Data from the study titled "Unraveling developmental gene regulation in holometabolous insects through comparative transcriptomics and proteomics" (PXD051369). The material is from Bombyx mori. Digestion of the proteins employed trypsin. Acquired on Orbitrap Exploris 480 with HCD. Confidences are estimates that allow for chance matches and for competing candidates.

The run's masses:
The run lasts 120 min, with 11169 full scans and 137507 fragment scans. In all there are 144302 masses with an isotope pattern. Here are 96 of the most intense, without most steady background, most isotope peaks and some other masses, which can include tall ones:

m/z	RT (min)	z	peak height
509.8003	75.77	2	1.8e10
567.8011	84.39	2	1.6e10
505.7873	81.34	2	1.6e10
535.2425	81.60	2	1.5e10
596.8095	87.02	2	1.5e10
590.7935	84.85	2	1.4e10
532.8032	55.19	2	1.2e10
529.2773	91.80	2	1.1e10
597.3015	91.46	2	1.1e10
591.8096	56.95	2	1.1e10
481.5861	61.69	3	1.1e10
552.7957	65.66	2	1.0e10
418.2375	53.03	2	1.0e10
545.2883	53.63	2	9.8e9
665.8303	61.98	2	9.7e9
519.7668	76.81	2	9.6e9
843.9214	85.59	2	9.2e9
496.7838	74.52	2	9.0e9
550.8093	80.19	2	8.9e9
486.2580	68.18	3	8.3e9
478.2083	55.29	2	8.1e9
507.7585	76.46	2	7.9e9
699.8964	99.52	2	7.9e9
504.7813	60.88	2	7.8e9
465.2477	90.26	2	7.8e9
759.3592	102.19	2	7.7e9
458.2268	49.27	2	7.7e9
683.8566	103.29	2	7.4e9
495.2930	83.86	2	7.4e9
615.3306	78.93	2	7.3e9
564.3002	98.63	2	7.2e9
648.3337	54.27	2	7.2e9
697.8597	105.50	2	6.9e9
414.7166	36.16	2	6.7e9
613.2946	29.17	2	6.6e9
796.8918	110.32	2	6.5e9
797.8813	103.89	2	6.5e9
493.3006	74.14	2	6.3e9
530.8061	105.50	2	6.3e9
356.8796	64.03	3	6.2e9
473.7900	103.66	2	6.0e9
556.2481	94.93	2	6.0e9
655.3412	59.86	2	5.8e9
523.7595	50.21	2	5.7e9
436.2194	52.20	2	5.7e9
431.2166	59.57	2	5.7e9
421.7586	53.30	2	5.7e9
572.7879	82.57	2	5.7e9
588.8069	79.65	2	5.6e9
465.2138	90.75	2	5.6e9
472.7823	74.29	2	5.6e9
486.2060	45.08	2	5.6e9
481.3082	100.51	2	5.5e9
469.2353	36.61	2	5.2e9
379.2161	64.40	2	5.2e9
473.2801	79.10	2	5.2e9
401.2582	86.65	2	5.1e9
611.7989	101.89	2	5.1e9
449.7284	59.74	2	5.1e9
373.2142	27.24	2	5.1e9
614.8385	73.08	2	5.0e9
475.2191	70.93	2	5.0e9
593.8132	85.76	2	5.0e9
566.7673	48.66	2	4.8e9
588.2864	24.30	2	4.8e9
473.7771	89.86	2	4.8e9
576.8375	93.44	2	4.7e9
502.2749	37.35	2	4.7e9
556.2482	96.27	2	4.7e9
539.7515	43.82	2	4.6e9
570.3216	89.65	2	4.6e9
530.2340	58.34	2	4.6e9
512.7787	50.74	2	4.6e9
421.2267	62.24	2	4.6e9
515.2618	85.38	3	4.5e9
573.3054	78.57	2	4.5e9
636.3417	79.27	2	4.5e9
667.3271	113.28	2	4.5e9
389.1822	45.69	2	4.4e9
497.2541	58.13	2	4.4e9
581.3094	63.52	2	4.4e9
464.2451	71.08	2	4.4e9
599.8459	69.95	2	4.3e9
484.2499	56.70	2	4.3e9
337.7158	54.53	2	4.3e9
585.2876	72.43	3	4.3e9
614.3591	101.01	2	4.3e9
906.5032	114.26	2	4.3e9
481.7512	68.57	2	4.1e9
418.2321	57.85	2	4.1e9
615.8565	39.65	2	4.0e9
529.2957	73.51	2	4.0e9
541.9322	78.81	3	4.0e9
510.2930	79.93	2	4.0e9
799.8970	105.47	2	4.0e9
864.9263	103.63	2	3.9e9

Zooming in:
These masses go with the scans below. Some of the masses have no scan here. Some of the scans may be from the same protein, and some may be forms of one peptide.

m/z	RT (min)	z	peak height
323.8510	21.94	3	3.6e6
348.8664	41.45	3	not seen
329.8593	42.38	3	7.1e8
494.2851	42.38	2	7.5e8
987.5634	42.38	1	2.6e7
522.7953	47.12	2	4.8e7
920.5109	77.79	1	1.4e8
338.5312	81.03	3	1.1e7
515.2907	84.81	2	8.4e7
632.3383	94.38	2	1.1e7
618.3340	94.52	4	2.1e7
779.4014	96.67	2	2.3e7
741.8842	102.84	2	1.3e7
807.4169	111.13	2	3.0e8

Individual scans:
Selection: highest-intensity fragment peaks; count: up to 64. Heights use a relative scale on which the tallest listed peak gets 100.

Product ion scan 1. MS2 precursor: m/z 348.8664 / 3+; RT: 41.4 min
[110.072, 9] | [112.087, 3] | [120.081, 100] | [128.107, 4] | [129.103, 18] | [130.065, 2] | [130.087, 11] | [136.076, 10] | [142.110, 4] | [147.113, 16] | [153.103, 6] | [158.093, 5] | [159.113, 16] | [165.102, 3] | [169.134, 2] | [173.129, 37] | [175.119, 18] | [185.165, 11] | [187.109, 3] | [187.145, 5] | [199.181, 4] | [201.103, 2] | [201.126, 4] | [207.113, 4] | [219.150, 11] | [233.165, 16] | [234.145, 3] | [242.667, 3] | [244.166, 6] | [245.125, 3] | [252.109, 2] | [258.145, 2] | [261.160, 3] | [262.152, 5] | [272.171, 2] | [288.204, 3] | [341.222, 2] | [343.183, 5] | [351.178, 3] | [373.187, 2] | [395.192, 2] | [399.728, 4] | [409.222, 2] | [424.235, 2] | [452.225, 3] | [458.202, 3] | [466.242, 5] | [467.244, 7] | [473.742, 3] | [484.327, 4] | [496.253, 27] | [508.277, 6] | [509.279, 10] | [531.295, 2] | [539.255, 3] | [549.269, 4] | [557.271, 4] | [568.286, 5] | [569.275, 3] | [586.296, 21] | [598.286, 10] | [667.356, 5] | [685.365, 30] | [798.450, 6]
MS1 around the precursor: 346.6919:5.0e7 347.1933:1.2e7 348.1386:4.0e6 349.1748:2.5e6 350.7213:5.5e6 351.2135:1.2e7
What it could be:
  VFLVGH(+57.02)TSK, 0.70
  none of these, 0.30
Source protein: Apolipophorins (A0A8R2AHC4), if the peptide is right
Identified fragments: 120.081 [Imm-F], 685.365 [y6], 586.296 [y5], 129.103 [y1-H2O], 233.165 [FL-CO internal], 147.113 [y1], 219.150 [a2], 130.087 [y1-NH3], 110.072 [Imm-H], 798.450 [y7], 568.286 [y5-H2O], 667.356 [y6-H2O], 343.183 [y6++], 399.728 [y7++], 234.145 [y2], 261.160 [FL internal], 351.178 [VGH(+57.02) internal], 452.225 [VGH(+57.02)T internal], 569.275 [y5-NH3], 252.109 [GH(+57.02) internal]

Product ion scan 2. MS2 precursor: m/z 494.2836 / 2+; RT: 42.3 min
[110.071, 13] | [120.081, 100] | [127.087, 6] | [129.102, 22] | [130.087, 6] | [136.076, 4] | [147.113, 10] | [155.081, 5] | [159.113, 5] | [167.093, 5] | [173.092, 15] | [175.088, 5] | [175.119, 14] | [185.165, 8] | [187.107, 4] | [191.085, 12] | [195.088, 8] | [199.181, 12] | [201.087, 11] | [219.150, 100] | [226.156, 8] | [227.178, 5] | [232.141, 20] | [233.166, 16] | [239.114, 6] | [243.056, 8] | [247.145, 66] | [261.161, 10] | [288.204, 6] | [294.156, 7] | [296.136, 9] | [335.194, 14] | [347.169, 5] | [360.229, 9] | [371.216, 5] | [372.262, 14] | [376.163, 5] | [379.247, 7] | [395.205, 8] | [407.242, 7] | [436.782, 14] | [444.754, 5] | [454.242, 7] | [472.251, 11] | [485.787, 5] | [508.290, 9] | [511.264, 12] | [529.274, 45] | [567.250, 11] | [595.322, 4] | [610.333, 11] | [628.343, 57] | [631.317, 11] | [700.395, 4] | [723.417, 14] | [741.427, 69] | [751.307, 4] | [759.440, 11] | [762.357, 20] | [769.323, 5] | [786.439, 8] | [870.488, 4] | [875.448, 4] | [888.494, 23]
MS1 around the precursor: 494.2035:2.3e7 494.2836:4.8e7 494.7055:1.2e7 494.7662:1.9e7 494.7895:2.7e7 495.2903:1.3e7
What it could be:
  VFLVGHTSK, 0.99
Source protein: Apolipophorins (A0A8R2AHC4)
Identified fragments: 219.150 [a2], 120.081 [Imm-F], 741.427 [y7], 247.145 [b2], 628.343 [y6], 529.274 [y5], 888.494 [y8], 129.102 [y1-H2O], 233.166 [FL-CO internal], 335.194 [y3], 723.417 [y7-H2O], 110.071 [Imm-H], 511.264 [y5-H2O], 472.251 [y4], 610.333 [y6-H2O], 147.113 [y1], 261.161 [FL internal], 360.229 [b3], 296.136 [GHT internal], 395.205 [VGHT internal], 195.088 [GH internal], 294.156 [VGH internal], 454.242 [y4-H2O], 407.242 [LVGH internal], 130.087 [y1-NH3], 239.114 [HT internal], 371.216 [y7++], 167.093 [GH-CO internal], 444.754 [y8++], 870.488 [y8-H2O]

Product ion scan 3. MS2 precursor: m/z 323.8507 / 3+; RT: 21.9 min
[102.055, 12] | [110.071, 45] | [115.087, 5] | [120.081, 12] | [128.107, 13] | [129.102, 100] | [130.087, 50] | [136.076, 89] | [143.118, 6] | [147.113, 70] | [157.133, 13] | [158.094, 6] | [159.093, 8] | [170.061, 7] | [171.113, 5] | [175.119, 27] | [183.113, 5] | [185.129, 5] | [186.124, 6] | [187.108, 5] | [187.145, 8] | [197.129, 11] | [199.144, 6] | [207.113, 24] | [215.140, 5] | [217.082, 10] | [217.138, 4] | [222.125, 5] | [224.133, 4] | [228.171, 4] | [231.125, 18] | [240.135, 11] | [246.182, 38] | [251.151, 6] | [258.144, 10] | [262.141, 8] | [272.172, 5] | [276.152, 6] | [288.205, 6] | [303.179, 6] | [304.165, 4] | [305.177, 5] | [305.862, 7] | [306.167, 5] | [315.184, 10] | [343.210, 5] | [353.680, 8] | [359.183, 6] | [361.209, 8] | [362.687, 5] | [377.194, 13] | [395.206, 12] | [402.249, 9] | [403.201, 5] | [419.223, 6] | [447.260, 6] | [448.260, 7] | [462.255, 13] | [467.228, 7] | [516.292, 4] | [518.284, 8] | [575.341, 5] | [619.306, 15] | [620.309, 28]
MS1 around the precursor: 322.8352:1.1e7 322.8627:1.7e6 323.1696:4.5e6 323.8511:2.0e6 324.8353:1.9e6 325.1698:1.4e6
What it could be:
  (+42.01)-SKHITDVK, 0.75
  none of these, 0.25
Source protein: Apolipophorins (A0A8R2AHC4), if the peptide is right
Identified fragments: 129.102 [y1-H2O], 147.113 [y1], 130.087 [y1-NH3], 110.071 [Imm-H], 246.182 [y2], 377.194 [b3-H2O], 462.255 [y4], 395.206 [b3], 102.055 [a1], 240.135 [b2-H2O], 258.144 [b2], 361.209 [y3], 353.680 [b6-H2O++], 467.228 [HITD internal], 575.341 [y5], 362.687 [b6++], 305.177 [b5++], 228.171 [y2-H2O]

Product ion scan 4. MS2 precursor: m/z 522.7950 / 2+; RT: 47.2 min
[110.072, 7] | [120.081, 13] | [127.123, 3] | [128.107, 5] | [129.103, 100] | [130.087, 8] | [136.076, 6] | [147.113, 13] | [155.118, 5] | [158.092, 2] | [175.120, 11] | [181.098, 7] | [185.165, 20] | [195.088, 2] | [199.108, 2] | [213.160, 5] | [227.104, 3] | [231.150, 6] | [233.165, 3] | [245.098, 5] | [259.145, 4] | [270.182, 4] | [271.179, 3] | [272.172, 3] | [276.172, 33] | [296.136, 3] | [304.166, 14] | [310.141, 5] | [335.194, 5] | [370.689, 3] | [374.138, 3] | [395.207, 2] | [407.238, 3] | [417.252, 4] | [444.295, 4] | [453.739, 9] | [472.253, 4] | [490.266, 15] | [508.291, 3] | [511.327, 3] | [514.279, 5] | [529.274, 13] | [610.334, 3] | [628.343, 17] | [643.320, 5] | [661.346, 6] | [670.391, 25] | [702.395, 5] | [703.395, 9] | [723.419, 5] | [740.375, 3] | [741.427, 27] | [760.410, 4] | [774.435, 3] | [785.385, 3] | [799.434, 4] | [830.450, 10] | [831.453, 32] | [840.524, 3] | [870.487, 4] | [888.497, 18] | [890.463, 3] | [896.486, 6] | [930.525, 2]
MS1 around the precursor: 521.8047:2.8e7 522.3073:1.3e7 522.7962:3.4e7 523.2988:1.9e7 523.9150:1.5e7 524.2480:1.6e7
Relative to scan 2, this peptide measures about 57.02 Da heavier. Recurring here: scan 2's y1, y3, y4, y5, y6, y7 and y8. Moved by the same mass: scan 2's b2 to 304.166, b3 to 417.252.
What it could be:
  (+57.02)-VFLVGHTSK, 0.85
  none of these, 0.15
Source protein: Apolipophorins (A0A8R2AHC4)
Identified fragments: 129.103 [a1], 276.172 [a2], 741.427 [y7], 185.165 [LV-CO internal], 888.497 [y8], 628.343 [y6], 304.166 [b2], 529.274 [y5], 147.113 [y1], 120.081 [Imm-F], 130.087 [y1-NH3], 110.072 [Imm-H], 213.160 [LV internal], 514.279 [parent-NH3++], 723.419 [y7-H2O], 335.194 [y3], 472.253 [y4], 870.487 [y8-H2O], 417.252 [b3], 270.182 [LVG internal], 610.334 [y6-H2O], 296.136 [GHT internal], 195.088 [GH internal], 395.207 [VGHT internal]

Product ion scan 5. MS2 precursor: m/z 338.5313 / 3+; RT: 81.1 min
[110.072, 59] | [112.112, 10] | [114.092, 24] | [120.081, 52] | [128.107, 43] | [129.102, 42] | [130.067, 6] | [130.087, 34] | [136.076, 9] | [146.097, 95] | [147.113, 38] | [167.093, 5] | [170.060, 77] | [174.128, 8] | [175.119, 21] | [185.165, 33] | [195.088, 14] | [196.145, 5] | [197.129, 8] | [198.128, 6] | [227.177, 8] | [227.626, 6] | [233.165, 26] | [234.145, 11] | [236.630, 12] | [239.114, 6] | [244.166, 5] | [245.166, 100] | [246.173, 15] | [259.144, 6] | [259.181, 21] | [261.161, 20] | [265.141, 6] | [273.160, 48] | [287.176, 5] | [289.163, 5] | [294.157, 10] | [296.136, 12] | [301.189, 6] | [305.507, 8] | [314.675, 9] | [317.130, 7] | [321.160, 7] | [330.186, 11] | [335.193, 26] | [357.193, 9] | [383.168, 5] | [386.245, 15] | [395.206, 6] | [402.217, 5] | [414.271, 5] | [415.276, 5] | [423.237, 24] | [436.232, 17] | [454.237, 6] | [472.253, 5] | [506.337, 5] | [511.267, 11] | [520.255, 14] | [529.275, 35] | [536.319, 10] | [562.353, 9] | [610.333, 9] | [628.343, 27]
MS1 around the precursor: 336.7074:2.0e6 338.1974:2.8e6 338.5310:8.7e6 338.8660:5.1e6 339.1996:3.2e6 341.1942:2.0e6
Relative to scan 2, the neutral mass is about 26.02 Da heavier. Shared peaks include scan 2's y1, y3, y4, y5 and y6. Shifted by that mass: that scan's b2 to 273.160, b3 to 386.245.
What it could be:
  (+26.02)-VFLVGHTSK, 0.85
  none of these, 0.15
Source protein: Apolipophorins (A0A8R2AHC4)
Identified fragments: 245.166 [a2], 110.072 [Imm-H], 120.081 [Imm-F], 273.160 [b2], 129.102 [y1-H2O], 147.113 [y1], 529.275 [y5], 130.087 [y1-NH3], 628.343 [y6], 335.193 [y3], 233.165 [FL-CO internal], 261.161 [FL internal], 386.245 [b3], 195.088 [GH internal], 296.136 [GHT internal], 236.630 [y4++], 511.267 [y5-H2O], 234.145 [y2], 294.157 [VGH internal], 314.675 [y6++], 610.333 [y6-H2O], 239.114 [HT internal], 395.206 [VGHT internal], 227.626 [y4-H2O++], 454.237 [y4-H2O], 265.141 [y5++], 383.168 [GHTS internal], 167.093 [GH-CO internal], 472.253 [y4]

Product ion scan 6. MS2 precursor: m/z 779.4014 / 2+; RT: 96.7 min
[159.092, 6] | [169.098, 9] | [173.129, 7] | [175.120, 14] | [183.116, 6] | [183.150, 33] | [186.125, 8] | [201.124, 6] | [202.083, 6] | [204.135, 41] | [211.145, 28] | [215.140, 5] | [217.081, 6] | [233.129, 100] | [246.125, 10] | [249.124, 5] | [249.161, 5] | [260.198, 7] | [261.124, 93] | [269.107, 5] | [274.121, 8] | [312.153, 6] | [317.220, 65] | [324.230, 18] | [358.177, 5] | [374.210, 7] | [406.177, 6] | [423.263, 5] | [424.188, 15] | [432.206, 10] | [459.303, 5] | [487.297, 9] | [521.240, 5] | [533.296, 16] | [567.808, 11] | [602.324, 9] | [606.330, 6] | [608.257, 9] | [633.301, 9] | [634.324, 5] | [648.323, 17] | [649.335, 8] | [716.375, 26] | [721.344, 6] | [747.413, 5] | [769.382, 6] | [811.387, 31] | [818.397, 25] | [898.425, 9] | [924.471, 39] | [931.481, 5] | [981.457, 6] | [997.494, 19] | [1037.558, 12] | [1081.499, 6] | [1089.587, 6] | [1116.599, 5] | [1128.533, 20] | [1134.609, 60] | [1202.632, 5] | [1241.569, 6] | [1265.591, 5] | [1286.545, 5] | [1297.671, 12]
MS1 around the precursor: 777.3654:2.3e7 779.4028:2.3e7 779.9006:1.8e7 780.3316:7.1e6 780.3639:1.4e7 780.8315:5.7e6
What it could be: no confident match

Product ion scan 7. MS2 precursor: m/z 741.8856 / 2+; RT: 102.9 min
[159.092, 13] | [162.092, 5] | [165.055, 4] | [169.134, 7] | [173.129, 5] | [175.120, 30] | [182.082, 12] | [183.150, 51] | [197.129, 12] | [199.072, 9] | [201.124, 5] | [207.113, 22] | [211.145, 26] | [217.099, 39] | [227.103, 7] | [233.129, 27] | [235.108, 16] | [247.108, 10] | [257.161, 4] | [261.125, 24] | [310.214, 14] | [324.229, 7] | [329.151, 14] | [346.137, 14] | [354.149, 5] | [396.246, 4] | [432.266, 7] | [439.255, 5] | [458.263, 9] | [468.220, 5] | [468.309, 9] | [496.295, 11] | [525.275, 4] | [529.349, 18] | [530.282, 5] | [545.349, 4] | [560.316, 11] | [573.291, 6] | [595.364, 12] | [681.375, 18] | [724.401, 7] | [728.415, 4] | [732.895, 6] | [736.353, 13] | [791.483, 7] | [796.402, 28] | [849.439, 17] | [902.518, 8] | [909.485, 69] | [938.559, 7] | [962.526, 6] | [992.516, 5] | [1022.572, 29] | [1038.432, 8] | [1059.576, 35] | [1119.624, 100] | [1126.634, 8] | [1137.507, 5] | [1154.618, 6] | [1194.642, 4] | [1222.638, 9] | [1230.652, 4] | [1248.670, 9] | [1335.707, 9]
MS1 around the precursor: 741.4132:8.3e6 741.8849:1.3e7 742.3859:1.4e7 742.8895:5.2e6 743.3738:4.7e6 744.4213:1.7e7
What it could be:
  YPYPILYDTD(-18.01)LK, 0.45
  YPYPILYDT(-18.01)DLK, 0.40
  YPYPILYD(-18.01)TDLK, 0.05
Source protein: Apolipophorins (A0A8R2AHC4)
Identified fragments, taking the likeliest candidate: 1059.576 [y9], 233.129 [a2], 261.125 [b2], 849.439 [y7], 736.353 [y6], 1222.638 [y10], 458.263 [y4], 573.291 [y5], 962.526 [y8]

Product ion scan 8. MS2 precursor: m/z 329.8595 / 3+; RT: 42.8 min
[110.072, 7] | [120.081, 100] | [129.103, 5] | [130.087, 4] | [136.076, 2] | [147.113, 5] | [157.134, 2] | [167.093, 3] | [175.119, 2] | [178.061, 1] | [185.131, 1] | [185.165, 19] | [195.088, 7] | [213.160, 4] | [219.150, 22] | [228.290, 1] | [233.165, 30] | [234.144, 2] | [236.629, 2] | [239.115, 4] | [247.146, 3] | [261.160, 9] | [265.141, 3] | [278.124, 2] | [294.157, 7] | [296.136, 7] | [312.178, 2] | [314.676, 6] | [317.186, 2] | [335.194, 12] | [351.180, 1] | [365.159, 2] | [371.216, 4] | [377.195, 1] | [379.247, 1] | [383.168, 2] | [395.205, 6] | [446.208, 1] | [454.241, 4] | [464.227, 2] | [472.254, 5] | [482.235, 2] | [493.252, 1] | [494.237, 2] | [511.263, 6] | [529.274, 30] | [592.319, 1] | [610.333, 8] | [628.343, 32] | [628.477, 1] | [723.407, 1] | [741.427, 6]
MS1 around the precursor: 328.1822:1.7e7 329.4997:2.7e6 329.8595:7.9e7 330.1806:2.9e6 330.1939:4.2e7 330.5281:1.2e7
Same neutral mass as scan 2, at another charge. Recurring here: scan 2's b2, y1, y3, y4, y5, y6, y7 and y7++.
What it could be:
  VFLVGHTSK, 0.99
Source protein: Apolipophorins (A0A8R2AHC4)
Identified fragments: 120.081 [Imm-F], 628.343 [y6], 233.165 [FL-CO internal], 529.274 [y5], 219.150 [a2], 185.165 [LV-CO internal], 335.194 [y3], 261.160 [FL internal], 610.333 [y6-H2O], 110.072 [Imm-H], 195.088 [GH internal], 294.157 [VGH internal], 296.136 [GHT internal], 511.263 [y5-H2O], 741.427 [y7], 314.676 [y6++], 395.205 [VGHT internal], 147.113 [y1], 472.254 [y4], 129.103 [y1-H2O], 239.115 [HT internal], 454.241 [y4-H2O], 371.216 [y7++], 213.160 [LV internal], 130.087 [y1-NH3], 247.146 [b2], 265.141 [y5++], 167.093 [GH-CO internal], 383.168 [GHTS internal], 234.144 [y2], 317.186 [y3-H2O], 236.629 [y4++], 278.124 [GHT-H2O internal]

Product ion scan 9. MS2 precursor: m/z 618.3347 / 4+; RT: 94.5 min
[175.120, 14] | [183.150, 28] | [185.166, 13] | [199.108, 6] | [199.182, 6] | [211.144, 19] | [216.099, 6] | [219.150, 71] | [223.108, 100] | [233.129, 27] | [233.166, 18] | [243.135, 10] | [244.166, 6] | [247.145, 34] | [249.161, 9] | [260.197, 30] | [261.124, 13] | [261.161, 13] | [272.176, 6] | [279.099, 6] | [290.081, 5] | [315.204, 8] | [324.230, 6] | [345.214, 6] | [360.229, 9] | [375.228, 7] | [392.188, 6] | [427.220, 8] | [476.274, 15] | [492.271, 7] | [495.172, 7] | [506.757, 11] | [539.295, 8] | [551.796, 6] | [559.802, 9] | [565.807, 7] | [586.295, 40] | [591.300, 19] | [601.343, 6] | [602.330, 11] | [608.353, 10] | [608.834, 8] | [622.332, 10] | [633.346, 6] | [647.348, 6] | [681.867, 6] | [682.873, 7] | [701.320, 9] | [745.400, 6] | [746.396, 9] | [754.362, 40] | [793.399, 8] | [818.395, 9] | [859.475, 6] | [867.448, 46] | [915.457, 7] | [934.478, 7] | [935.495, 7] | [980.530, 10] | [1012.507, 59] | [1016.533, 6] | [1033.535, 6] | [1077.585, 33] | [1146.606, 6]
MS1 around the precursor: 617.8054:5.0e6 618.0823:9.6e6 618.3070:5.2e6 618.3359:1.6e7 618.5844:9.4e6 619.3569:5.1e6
What it could be:
  VFLVGHTSKYPYPILYDTDLK via the M+1 peak, 0.99
Source protein: Apolipophorins (A0A8R2AHC4)
Identified fragments: 219.150 [a2], 867.448 [y7], 754.362 [y6], 247.145 [b2], 1077.585 [y9], 260.197 [y2], 591.300 [y5], 476.274 [y4], 980.530 [y8], 360.229 [b3], 539.295 [y9++], 495.172 [YDTD internal], 375.228 [y3], 324.230 [PIL internal], 745.400 [b13++]

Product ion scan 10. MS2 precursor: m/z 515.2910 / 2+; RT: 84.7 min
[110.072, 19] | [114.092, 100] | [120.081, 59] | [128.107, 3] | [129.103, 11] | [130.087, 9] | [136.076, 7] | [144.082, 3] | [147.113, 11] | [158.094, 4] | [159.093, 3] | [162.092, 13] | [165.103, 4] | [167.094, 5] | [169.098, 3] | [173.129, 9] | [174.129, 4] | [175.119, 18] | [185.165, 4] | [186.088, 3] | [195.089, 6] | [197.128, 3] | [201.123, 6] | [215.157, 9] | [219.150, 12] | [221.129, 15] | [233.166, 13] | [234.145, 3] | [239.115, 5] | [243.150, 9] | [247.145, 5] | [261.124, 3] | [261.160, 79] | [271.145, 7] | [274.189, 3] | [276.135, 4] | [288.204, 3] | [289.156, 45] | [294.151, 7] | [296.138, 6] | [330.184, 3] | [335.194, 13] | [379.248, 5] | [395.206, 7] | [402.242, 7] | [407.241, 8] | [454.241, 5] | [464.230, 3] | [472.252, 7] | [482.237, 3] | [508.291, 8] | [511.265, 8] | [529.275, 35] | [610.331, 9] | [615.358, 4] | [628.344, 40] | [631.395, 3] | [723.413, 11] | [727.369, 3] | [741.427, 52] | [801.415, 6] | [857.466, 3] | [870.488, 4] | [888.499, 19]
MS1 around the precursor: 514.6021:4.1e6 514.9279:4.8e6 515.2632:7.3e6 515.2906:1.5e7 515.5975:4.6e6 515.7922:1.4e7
Against scan 4, this peptide measures about 15.01 Da lighter. The peaks in common include that scan's y1, y3, y4, y5, y6, y7 and y8. Moved by the same mass: that scan's b2 to 289.156, b3 to 402.242.
What it could be:
  (+42.01)-VFLVGHTSK, 0.85
  none of these, 0.15
Source protein: Apolipophorins (A0A8R2AHC4)
Identified fragments: 114.092 [a1], 261.160 [a2], 120.081 [Imm-F], 741.427 [y7], 289.156 [b2], 628.344 [y6], 529.275 [y5], 110.072 [Imm-H], 888.499 [y8], 335.194 [y3], 147.113 [y1], 723.413 [y7-H2O], 129.103 [y1-H2O], 610.331 [y6-H2O], 130.087 [y1-NH3], 511.265 [y5-H2O], 407.241 [LVGH internal], 472.252 [y4], 402.242 [b3], 395.206 [VGHT internal], 271.145 [b2-H2O], 296.138 [GHT internal], 195.089 [GH internal], 454.241 [y4-H2O], 239.115 [HT internal], 167.094 [GH-CO internal], 870.488 [y8-H2O], 234.145 [y2]

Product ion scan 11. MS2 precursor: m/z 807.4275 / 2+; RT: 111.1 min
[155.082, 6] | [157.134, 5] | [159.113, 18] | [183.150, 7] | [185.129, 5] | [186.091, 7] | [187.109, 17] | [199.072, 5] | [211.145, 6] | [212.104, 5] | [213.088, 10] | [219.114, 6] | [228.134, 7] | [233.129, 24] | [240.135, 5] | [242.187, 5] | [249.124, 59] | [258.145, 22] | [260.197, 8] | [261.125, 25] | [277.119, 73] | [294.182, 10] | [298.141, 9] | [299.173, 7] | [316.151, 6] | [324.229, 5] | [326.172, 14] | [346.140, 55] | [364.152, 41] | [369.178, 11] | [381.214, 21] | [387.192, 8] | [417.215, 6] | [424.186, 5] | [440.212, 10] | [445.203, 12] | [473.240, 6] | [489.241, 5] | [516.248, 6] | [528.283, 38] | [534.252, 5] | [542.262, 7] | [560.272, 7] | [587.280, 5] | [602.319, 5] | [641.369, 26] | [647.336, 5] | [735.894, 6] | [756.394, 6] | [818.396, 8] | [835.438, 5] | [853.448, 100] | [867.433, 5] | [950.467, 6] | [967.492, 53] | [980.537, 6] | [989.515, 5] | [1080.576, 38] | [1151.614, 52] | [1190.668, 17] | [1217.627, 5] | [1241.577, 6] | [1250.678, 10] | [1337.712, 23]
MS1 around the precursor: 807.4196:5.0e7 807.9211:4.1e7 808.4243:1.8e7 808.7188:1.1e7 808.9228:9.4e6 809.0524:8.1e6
What it could be:
  YPYPILYDTDLKL, 0.80
  none of these, 0.20
Source protein: Apolipophorins (A0A8R2AHC4), if the peptide is right
Identified fragments: 261.125 [b2], 233.129 [a2], 1190.668 [y10], 260.197 [y2], 1241.577 [b10], 980.537 [y8], 424.186 [b3], 242.187 [y2-H2O], 867.433 [y7]

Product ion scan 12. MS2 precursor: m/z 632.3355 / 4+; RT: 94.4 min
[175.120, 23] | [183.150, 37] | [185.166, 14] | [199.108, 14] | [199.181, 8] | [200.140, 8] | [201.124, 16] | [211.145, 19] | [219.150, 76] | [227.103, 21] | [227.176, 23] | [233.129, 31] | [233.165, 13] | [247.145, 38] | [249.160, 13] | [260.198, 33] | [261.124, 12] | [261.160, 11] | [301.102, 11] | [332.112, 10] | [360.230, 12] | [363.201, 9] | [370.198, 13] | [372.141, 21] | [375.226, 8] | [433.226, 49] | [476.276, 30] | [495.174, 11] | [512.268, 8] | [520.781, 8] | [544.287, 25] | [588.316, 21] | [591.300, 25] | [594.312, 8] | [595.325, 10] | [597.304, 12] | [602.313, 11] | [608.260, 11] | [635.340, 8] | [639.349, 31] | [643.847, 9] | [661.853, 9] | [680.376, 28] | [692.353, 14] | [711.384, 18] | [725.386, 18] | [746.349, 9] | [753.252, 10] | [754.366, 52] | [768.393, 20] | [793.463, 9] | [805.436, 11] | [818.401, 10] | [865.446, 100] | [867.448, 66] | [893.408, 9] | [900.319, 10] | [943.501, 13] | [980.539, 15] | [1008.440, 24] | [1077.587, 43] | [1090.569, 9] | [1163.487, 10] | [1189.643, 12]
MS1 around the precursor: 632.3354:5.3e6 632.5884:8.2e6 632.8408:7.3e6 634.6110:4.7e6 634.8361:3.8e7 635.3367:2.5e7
What it could be:
  VFLVGHTSK(+57.02)YPYPILYDTDLK, 0.45
  VFLVGH(+57.02)TSKYPYPILYDTDLK, 0.25
  none of these, 0.30
Source protein: Apolipophorins (A0A8R2AHC4), if the peptide is right
Identified fragments, taking the likeliest candidate: 219.150 [a2], 867.448 [y7], 754.366 [y6], 1077.587 [y9], 247.145 [b2], 260.198 [y2], 476.276 [y4], 591.300 [y5], 725.386 [b12++], 980.539 [y8], 360.230 [b3], 1189.643 [b10], 495.174 [YDTD internal], 595.325 [b10++], 332.112 [DTD internal], 643.847 [b11++], 635.340 [b11-NH3++], 375.226 [y3]

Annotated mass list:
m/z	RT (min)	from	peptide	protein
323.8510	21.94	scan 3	(+42.01)-SKHITDVK (uncertain)	Apolipophorins (A0A8R2AHC4), if the peptide is right
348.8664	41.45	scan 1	VFLVGH(+57.02)TSK (uncertain)	Apolipophorins (A0A8R2AHC4), if the peptide is right
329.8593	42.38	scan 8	VFLVGHTSK	Apolipophorins (A0A8R2AHC4)
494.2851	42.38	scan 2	VFLVGHTSK	Apolipophorins (A0A8R2AHC4)
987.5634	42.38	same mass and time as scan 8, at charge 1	VFLVGHTSK	Apolipophorins (A0A8R2AHC4)
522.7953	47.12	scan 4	(+57.02)-VFLVGHTSK	Apolipophorins (A0A8R2AHC4)
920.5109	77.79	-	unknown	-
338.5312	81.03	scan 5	(+26.02)-VFLVGHTSK	Apolipophorins (A0A8R2AHC4)
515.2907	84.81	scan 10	(+42.01)-VFLVGHTSK	Apolipophorins (A0A8R2AHC4)
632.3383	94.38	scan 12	VFLVGHTSK(+57.02)YPYPILYDTDLK (only a guess)	Apolipophorins (A0A8R2AHC4), if the peptide is right
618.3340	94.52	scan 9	VFLVGHTSKYPYPILYDTDLK via the M+1 peak	Apolipophorins (A0A8R2AHC4)
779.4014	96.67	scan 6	unknown	-
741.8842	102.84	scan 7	YPYPILYDTD(-18.01)LK (site uncertain)	Apolipophorins (A0A8R2AHC4)
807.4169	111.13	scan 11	YPYPILYDTDLKL (uncertain)	Apolipophorins (A0A8R2AHC4), if the peptide is right

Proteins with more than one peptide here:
- Scans 2, 4, 5, 7, 8, 9 and 10: 3 peptides of Apolipophorins (A0A8R2AHC4). These scans cover residues 3063-3083 of its 3317 residues. Scans 1, 3, 11 and 12 may belong here too.